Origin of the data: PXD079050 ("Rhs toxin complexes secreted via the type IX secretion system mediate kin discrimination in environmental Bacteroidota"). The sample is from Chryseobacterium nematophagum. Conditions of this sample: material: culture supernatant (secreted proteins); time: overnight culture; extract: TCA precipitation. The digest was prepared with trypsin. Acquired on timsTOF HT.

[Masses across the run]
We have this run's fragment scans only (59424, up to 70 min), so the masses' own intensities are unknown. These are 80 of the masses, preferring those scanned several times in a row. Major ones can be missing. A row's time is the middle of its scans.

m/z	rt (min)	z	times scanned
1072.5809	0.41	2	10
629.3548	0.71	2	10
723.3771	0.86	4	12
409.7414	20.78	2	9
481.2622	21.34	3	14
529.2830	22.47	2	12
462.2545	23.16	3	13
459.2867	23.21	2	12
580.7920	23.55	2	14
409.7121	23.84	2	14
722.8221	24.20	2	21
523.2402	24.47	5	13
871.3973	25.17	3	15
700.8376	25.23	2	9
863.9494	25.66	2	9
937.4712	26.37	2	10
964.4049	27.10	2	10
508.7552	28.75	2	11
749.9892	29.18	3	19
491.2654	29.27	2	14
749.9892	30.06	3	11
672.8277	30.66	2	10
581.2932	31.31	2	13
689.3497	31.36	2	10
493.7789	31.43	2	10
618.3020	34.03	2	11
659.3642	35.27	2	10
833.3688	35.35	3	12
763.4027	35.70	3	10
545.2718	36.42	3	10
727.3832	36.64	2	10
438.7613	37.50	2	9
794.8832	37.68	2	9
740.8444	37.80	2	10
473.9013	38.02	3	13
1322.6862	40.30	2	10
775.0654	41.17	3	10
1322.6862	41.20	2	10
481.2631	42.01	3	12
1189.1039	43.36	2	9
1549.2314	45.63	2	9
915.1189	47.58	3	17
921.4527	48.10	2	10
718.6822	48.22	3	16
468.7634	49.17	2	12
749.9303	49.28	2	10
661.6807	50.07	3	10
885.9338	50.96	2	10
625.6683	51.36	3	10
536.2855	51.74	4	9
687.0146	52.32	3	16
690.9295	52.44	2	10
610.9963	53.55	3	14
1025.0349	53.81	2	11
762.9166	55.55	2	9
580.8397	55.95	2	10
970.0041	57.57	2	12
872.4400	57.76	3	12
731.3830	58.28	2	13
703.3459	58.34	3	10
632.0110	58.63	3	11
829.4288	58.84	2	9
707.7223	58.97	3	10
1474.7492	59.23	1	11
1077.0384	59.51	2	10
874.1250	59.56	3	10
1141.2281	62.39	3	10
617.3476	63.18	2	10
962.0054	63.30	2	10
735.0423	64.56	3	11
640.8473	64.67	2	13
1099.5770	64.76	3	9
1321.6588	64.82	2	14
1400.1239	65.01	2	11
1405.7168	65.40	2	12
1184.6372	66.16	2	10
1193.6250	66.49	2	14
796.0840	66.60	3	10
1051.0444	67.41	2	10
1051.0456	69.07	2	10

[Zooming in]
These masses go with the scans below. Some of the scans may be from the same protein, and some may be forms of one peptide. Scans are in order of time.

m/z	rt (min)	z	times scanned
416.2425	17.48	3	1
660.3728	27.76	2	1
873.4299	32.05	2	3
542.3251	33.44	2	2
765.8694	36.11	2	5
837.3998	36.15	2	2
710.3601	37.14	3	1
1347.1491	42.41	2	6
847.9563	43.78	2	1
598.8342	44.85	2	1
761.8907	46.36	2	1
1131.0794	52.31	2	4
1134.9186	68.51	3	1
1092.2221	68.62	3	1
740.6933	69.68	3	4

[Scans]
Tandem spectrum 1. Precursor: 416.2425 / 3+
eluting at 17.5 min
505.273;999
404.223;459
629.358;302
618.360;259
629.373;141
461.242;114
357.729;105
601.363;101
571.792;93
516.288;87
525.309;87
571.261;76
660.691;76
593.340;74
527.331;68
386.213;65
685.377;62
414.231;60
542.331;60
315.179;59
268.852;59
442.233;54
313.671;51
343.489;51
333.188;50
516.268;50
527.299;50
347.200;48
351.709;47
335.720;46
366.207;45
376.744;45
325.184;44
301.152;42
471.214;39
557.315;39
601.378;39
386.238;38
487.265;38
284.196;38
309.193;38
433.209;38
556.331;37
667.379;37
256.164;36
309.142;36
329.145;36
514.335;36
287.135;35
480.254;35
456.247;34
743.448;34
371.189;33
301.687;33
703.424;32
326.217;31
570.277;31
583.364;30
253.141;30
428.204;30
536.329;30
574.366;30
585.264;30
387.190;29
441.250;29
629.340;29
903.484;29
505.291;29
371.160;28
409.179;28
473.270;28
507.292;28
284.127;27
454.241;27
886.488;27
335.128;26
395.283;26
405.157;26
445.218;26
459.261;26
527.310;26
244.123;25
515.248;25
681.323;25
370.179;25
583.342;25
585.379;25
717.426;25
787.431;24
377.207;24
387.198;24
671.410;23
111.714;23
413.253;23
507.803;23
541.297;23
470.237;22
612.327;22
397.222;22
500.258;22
Proposed peptide: SKKDGIITGTAR [near certain, 99%]
Explained peaks: y5^2 at 253.141, GII internal at 284.196, b6^2 at 315.179, b3-18 at 326.217, y3 at 347.200, y4-18 at 386.213, y4-17 at 387.198, y4 at 404.223, b8-18^2 at 413.253, KDGI internal at 414.231, b4-18 at 441.250, b4-17 at 442.233, b4 at 459.261, y5-18 at 487.265, y5 at 505.273, y10-18^2 at 507.292, b5 at 516.268, y10^2 at 516.288, a6 at 601.363, b6-17 at 612.327, y6 at 618.360, b6 at 629.358, y9 at 903.484

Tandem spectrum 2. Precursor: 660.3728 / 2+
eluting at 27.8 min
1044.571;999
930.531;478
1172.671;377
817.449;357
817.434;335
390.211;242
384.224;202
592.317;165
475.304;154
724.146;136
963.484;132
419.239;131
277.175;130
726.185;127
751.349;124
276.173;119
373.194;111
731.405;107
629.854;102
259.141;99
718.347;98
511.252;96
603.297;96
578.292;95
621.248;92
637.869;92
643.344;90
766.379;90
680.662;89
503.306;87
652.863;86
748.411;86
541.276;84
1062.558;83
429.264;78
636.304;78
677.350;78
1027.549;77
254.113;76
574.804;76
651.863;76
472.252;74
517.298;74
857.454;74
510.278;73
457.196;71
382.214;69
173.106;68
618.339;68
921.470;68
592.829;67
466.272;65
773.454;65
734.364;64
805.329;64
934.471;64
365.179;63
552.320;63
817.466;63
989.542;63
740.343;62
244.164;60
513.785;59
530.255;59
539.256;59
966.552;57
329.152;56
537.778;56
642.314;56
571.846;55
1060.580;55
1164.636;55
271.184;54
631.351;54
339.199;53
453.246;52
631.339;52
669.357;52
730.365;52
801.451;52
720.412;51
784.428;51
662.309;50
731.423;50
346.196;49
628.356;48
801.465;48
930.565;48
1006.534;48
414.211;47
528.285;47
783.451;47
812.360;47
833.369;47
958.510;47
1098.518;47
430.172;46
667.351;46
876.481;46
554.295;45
Proposed peptide: FKNISVNVSSPK [near certain, 99%]
Explained peaks: y2 at 244.164, b2-17 at 259.141, b2 at 276.173, b3-17 at 373.194, b3 at 390.211, a4 at 475.304, b4 at 503.306, y10-18^2 at 513.785, y5 at 517.298, y6 at 631.339, precursor-17^2 at 651.863, y8 at 817.434, y9 at 930.531, b9 at 989.542, y10-17 at 1027.549, y10 at 1044.571, y11 at 1172.671

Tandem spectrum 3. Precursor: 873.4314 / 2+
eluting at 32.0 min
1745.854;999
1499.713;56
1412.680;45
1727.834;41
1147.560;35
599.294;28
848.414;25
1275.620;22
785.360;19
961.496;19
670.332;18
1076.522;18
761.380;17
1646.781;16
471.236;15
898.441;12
Proposed peptide: unassigned

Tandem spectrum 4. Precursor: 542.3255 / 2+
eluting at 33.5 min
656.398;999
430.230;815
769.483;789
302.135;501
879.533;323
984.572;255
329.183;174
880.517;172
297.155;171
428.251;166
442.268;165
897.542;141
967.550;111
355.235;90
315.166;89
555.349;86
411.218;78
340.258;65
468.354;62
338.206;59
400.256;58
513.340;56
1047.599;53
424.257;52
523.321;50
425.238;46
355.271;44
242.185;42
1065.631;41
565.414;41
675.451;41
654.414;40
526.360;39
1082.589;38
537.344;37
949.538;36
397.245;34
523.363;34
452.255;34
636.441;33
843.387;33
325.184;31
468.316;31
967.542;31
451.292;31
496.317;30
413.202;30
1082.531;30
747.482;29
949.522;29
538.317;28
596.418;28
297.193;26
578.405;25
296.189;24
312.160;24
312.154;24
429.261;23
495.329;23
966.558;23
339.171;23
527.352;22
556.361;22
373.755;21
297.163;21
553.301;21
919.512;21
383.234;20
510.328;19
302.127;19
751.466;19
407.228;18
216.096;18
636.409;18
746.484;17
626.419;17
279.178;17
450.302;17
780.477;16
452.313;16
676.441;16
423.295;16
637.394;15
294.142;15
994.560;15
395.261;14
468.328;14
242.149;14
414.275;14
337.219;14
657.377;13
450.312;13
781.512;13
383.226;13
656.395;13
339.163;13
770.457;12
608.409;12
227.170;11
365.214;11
Proposed peptide: no peptide assigned

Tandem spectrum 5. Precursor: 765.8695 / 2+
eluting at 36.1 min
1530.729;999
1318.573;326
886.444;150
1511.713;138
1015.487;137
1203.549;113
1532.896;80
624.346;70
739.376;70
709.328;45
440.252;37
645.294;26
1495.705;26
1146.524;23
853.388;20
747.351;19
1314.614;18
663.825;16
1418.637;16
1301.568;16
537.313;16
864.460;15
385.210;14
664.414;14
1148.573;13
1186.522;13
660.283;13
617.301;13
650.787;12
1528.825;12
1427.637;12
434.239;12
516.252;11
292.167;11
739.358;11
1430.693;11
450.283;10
Proposed peptide: unidentified

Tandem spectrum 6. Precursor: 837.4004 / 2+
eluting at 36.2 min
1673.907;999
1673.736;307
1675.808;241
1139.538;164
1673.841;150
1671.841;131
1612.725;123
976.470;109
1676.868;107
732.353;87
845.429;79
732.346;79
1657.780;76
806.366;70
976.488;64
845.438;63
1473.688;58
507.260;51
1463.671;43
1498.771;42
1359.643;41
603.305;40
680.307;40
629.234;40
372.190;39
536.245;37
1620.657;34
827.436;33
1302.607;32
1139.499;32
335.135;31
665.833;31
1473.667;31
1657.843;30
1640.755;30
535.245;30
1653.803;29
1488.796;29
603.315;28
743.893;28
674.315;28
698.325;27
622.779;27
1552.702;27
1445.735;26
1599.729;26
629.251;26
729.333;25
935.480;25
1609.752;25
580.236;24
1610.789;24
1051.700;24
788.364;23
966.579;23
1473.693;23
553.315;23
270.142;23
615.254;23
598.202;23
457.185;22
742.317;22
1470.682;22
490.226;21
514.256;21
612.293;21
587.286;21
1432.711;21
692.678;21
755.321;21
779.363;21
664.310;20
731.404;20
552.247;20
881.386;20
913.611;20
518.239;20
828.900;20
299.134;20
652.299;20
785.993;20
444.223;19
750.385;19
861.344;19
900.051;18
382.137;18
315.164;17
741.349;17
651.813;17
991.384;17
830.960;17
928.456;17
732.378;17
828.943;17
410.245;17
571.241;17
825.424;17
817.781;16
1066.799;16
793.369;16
Proposed peptide: TVNGYYMLEQQAEK [near certain, 99%]
Explained peaks: b3 at 315.164, b4 at 372.190, a5 at 507.260, b5 at 535.245, y5 at 603.305, y10^2 at 651.813, y11^2 at 680.307, b6 at 698.325, y6 at 732.353, y7-18 at 827.436, y7 at 845.438, y8 at 976.470, y9 at 1139.538, y10 at 1302.607, y11 at 1359.643, y12 at 1473.667

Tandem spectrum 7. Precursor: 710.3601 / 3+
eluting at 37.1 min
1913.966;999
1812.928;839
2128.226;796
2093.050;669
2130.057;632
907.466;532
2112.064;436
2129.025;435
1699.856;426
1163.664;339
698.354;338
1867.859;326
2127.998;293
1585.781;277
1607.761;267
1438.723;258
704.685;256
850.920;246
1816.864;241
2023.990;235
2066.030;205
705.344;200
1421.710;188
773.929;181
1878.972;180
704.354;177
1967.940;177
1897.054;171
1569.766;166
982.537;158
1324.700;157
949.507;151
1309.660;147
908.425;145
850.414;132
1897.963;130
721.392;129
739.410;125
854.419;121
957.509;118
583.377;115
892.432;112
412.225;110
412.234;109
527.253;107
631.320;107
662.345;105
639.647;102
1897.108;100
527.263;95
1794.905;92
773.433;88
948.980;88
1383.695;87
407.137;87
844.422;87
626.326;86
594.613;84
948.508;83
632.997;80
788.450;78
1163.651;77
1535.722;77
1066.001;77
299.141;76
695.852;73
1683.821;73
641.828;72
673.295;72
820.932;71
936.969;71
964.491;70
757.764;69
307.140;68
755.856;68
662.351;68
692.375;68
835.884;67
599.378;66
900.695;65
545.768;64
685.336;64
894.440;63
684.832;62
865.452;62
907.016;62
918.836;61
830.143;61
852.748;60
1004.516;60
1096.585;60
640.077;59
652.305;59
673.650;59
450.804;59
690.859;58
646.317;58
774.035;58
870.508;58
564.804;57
Proposed peptide: NTTLNFDNLNKDIVDQHK [near certain, 99%]
Explained peaks: b3-18 at 299.141, b4-18 at 412.225, y3 at 412.234, y4 at 527.253, y5 at 626.326, y11^2 at 662.351, precursor-18^3 at 704.354, precursor-17^3 at 704.685, y6-18 at 721.392, y6 at 739.410, y14^2 at 850.414, b15-17^2 at 850.920, y16-17^2 at 948.980, y8 at 982.537, y9 at 1096.585, y12-17 at 1421.710, y12 at 1438.723, y13 at 1585.781, y14 at 1699.856, y15-18 at 1794.905, y15 at 1812.928, y16 at 1913.966

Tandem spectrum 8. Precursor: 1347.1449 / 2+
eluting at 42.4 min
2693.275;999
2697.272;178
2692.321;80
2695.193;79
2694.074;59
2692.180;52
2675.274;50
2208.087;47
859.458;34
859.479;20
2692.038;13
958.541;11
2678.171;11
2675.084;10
Proposed peptide: no confident match

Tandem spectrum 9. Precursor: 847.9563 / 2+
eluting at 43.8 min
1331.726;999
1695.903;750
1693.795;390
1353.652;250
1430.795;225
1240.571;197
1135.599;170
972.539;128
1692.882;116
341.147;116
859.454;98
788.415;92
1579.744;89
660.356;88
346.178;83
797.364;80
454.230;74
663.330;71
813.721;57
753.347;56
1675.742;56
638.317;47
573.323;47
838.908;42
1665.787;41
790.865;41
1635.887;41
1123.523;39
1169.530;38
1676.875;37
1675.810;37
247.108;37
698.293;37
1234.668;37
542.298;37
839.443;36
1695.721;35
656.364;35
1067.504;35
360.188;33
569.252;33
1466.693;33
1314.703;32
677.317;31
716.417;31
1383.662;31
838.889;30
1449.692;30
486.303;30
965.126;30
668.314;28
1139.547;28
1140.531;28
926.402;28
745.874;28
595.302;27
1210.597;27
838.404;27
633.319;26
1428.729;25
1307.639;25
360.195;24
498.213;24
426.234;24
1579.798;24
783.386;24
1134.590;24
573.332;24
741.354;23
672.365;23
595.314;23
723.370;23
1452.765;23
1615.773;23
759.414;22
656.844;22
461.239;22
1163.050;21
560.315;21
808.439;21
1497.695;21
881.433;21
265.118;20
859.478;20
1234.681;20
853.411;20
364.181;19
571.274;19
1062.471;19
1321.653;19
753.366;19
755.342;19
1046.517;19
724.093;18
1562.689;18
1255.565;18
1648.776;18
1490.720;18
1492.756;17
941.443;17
Proposed peptide: YTVPVYIAQSPISEK [near certain, 99%]
Explained peaks: b2-18 at 247.108, b2 at 265.118, b3-18 at 346.178, PVY internal at 360.195, b3 at 364.181, QSPI internal at 426.234, b4 at 461.239, b5-18 at 542.298, b5 at 560.315, y5 at 573.323, y6 at 660.356, b6 at 723.370, y7 at 788.415, precursor-17^2 at 839.443, y8 at 859.454, y9 at 972.539, y10 at 1135.599, y11 at 1234.668, b12-18 at 1314.703, y12 at 1331.726, y13 at 1430.795

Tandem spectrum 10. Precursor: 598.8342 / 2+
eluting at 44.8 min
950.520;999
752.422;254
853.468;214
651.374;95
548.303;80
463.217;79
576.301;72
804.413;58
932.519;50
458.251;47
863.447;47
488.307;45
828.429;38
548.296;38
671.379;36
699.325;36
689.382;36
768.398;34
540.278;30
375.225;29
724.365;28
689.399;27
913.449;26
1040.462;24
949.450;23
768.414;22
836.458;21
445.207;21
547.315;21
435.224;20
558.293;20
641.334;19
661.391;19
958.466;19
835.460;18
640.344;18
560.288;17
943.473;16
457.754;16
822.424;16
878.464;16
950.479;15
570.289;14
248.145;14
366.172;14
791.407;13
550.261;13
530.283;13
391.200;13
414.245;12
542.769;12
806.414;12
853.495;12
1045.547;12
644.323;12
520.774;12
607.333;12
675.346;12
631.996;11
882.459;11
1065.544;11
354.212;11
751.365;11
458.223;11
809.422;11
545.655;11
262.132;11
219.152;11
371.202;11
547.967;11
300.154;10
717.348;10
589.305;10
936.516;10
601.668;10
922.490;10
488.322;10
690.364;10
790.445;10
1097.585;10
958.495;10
Proposed peptide: VFPTTYLLDK [near certain, 99%]
Explained peaks: a2 at 219.152, PTT internal at 300.154, y3 at 375.225, PTTY internal at 463.217, y4 at 488.307, PTTYL internal at 576.301, y5 at 651.374, y6 at 752.422, y7-18 at 835.460, y7 at 853.468, y8-18 at 932.519, y8 at 950.520, y9 at 1097.585

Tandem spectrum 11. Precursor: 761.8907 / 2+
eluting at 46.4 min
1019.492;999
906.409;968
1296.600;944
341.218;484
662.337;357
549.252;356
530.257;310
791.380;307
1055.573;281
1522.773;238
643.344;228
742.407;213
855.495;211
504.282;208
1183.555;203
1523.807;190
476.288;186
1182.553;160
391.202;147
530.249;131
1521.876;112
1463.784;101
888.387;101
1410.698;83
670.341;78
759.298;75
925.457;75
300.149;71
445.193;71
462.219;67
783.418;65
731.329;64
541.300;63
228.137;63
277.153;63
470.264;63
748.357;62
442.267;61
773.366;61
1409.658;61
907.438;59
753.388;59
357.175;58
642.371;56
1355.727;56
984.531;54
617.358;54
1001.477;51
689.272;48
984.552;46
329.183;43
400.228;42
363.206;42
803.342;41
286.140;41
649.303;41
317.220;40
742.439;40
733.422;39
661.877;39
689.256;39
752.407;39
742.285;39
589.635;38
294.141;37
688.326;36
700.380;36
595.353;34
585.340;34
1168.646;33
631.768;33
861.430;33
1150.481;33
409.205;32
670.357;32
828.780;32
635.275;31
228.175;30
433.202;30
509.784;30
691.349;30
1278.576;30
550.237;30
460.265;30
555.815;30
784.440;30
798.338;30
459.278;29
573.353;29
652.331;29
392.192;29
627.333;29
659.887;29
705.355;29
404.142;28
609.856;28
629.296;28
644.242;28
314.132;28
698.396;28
Proposed peptide: IINYLDELSDEAK [near certain, 99%]
Explained peaks: YL internal at 277.153, y3-18 at 329.183, b3 at 341.218, y4-17 at 445.193, y4 at 462.219, a4 at 476.288, b4 at 504.282, y5 at 549.252, y6 at 662.337, y7-18 at 773.366, y7 at 791.380, b7 at 861.430, y8-18 at 888.387, y8 at 906.409, y9-18 at 1001.477, y9 at 1019.492, y10 at 1182.553, y10 M+1 at 1183.555, y11-18 at 1278.576, y11 at 1296.600, precursor at 1522.773

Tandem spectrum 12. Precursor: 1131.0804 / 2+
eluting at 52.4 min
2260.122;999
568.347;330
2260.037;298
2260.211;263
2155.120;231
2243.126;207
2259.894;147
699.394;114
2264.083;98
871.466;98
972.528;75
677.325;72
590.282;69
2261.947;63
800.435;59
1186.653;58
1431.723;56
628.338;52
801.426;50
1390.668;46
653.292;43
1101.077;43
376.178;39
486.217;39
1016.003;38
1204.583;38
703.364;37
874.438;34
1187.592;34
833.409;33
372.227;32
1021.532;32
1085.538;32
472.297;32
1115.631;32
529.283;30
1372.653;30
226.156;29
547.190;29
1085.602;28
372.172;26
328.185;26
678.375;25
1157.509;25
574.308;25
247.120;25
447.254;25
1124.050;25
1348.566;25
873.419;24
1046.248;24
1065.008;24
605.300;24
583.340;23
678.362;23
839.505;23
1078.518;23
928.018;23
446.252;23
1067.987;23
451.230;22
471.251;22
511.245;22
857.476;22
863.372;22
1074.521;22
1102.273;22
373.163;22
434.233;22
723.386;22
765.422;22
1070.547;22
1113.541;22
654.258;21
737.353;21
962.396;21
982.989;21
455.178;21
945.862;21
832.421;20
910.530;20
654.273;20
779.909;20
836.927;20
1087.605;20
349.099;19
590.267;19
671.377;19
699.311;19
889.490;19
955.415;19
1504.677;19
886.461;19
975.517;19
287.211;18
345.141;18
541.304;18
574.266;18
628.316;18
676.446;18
Proposed peptide: FIDVDIENETLTATMPVQPK [near certain, 99%]
Explained peaks: y2-18 at 226.156, y3 at 372.227, y5 at 568.347, b5 at 590.282, y6 at 699.394, b6 at 703.364, y7 at 800.435, b7 at 832.421, y8 at 871.466, y9 at 972.528, y10 at 1085.602, y11 at 1186.653, b12-18 at 1372.653, b12 at 1390.668

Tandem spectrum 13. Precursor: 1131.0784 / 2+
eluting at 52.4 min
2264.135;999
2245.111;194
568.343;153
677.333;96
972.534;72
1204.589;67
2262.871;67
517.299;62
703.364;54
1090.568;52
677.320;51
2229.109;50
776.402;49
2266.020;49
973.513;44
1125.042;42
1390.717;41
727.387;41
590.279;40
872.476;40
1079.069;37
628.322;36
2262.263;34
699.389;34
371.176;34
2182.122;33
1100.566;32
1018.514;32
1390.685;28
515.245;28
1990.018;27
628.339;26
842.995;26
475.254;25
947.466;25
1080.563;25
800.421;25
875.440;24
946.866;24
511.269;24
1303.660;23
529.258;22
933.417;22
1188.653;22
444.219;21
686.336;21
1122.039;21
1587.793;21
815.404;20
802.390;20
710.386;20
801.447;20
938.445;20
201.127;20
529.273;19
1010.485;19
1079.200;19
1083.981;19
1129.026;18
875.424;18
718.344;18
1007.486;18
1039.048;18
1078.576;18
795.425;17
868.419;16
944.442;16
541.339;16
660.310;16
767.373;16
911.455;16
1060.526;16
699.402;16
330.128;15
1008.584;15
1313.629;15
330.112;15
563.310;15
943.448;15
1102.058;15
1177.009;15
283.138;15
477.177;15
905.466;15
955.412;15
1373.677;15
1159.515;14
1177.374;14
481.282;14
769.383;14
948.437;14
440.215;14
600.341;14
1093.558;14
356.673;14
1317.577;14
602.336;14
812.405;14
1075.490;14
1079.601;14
Same precursor as scan 12 and at about the same time. The peaks in common include scan 12's b5, b6, b12, y5 and y6.
Proposed peptide: FIDVDIENETLTATMPVQPK [very likely, 90%]
Explained peaks: b4 at 475.254, y5 at 568.343, b5 at 590.279, y6 at 699.389, b6 at 703.364, b9 at 1075.490, b10-17 at 1159.515, b12 at 1390.685

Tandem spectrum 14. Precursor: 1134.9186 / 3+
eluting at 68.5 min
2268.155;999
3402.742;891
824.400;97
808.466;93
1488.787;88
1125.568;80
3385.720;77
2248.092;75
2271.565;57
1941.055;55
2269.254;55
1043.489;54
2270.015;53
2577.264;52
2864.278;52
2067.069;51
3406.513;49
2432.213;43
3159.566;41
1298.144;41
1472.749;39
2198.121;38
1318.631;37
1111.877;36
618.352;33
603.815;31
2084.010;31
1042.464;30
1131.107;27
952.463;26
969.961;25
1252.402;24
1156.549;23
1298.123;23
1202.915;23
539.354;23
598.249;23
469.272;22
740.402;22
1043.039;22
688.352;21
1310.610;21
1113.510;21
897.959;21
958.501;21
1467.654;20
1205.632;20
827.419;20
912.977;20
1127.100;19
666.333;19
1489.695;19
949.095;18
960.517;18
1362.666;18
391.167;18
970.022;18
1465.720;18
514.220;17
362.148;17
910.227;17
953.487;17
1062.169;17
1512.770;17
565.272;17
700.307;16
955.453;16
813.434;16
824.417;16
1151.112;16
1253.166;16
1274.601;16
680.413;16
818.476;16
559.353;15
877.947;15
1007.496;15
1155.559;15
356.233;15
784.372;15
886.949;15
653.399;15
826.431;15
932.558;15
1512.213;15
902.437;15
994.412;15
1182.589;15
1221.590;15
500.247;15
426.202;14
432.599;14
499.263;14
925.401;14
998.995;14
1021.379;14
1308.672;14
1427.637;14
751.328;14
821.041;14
Proposed peptide: KFKDVSLLSNISYEEAIEMAYYGASVIHPK [very likely, 90%]
Explained peaks: b5 at 618.352, y6 at 680.413, y8 at 808.466, b7 at 818.476, b16^2 at 912.977, b17-18^2 at 960.517, y11 at 1205.632, b22^2 at 1298.144, y13 at 1465.720, b18 at 2067.069, b19 at 2198.121, b21 at 2432.213, b22-18 at 2577.264, b28 at 3159.566, precursor at 3402.742

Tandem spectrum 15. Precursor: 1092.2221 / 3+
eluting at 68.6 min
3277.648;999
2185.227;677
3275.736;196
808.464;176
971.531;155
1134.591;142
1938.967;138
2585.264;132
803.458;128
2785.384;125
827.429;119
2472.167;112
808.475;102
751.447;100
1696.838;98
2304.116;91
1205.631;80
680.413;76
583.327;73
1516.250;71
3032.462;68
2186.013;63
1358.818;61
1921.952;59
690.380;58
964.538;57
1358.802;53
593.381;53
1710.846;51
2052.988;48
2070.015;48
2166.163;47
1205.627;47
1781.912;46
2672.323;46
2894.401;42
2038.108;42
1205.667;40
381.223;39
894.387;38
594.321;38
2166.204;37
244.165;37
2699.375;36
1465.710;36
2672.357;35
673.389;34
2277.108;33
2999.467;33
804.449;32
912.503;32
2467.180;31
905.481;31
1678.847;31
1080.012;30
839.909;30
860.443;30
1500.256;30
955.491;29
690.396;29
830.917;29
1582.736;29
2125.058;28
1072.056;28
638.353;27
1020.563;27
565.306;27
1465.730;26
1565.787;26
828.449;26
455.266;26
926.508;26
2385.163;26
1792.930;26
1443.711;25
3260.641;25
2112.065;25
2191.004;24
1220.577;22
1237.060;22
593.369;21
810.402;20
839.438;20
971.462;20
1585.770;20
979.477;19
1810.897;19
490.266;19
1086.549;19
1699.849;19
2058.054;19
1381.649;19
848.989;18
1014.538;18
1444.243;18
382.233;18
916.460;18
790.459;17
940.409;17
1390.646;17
Compared with scan 14, this peptide measures about 128.09 Da lighter. The peaks in common include scan 14's y6, y8, y11 and y13. Moved by the same mass: that scan's b5 to 490.266 (b4 here), b7 to 690.380 (b6 here), b18 to 1938.967 (b17 here), b19 to 2070.015 (b18 here), b21 to 2304.116 (b20 here).
Proposed peptide: FKDVSLLSNISYEEAIEMAYYGASVIHPK [near certain, 99%]
Explained peaks: y2 at 244.165, y3 at 381.223, b4 at 490.266, y5 at 593.381, b11-17^2 at 594.321, y6 at 680.413, b6 at 690.380, y7 at 751.447, y8-18 at 790.459, b7 at 803.458, y8 at 808.464, b15-18^2 at 839.909, b16^2 at 905.481, y9 at 971.531, precursor-17^3 at 1086.549, y10 at 1134.591, y11 at 1205.631, y13 at 1465.710, y27^2 at 1500.256, b27^2 at 1516.250, b15-18 at 1678.847, b15 at 1696.838, b16-17 at 1792.930, b17-17 at 1921.952, b17 at 1938.967, b18-17 at 2052.988, b18 at 2070.015, b20 at 2304.116, y21 at 2385.163, b21 at 2467.180, y22 at 2472.167, y23 at 2585.264, y25 at 2785.384, b26 at 2894.401, y27 at 2999.467

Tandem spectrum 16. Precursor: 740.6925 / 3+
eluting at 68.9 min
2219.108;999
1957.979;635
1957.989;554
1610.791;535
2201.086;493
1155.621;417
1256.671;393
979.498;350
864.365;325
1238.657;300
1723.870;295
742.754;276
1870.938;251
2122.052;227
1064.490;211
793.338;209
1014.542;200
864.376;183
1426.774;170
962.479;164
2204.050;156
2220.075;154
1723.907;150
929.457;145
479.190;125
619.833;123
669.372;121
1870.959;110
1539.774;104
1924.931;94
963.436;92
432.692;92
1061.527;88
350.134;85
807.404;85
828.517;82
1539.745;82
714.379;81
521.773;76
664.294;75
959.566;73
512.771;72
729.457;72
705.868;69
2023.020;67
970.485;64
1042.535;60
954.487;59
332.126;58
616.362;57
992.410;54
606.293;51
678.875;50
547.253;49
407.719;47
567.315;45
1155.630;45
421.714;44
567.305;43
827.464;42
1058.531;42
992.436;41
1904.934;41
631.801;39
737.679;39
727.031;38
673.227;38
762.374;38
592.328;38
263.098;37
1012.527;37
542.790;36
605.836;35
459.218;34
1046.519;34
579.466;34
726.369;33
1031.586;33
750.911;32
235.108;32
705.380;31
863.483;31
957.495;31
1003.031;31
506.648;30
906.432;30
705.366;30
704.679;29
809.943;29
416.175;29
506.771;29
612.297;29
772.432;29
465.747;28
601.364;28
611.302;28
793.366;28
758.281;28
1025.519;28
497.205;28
Proposed peptide: DFSFIAEDHMSLIFGYLSK [near certain, 99%]
Explained peaks: a2 at 235.108, b2 at 263.098, b3-18 at 332.126, b3 at 350.134, b4-18 at 479.190, b4 at 497.205, y5 at 567.315, y12^2 at 705.868, y6 at 714.379, y7 at 827.464, y17-18^2 at 970.485, y17^2 at 979.498, y13 at 1539.745, y14 at 1610.791, y15 at 1723.870, y16 at 1870.938, y17 at 1957.979, precursor at 2220.075

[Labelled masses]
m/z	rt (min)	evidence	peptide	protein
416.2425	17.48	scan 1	SKKDGIITGTAR	PaaI family thioesterase (A0A3M7TI49)
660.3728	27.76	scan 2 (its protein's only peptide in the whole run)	FKNISVNVSSPK	DUF4252 domain-containing protein (A0A3M7L650) (rests on one peptide)
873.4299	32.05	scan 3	unknown	-
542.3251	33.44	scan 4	unknown	-
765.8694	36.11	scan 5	unknown	-
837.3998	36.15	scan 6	TVNGYYMLEQQAEK	Shikimate dehydrogenase (A0A3M7LEC8)
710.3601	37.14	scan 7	NTTLNFDNLNKDIVDQHK	Shikimate dehydrogenase (A0A3M7LEC8)
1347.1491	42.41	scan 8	unknown	-
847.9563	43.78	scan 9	YTVPVYIAQSPISEK	TlpA family protein disulfide reductase (A0A3M7L5F5)
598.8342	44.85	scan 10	VFPTTYLLDK	TlpA family protein disulfide reductase (A0A3M7L5F5)
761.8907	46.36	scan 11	IINYLDELSDEAK	Shikimate dehydrogenase (A0A3M7LEC8)
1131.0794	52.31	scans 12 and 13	FIDVDIENETLTATMPVQPK	PaaI family thioesterase (A0A3M7TI49)
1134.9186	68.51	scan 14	KFKDVSLLSNISYEEAIEMAYYGASVIHPK	Aspartokinase (A0A3M7LBW8)
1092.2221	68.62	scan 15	FKDVSLLSNISYEEAIEMAYYGASVIHPK	Aspartokinase (A0A3M7LBW8)
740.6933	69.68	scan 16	DFSFIAEDHMSLIFGYLSK	Aspartokinase (A0A3M7LBW8)

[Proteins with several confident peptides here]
- Scans 1, 12 and 13: 2 peptides of PaaI family thioesterase (D1631_08010, A0A3M7TI49). These scans cover residues 30-49 and 97-108 of its 143 residues.
- Scans 6, 7 and 11: 3 peptides of Shikimate dehydrogenase (D1632_05320, A0A3M7LEC8). These scans cover residues 70-82, 151-168 and 222-235 of its 245 residues.
- Scans 9 and 10: 2 peptides of TlpA family protein disulfide reductase (D1632_16635, A0A3M7L5F5). These scans cover residues 123-137 and 142-151 of its 179 residues.
- Scans 14, 15 and 16: 3 peptides of Aspartokinase (D1632_07525, A0A3M7LBW8). These scans cover residues 229-258 and 312-330 of its 412 residues.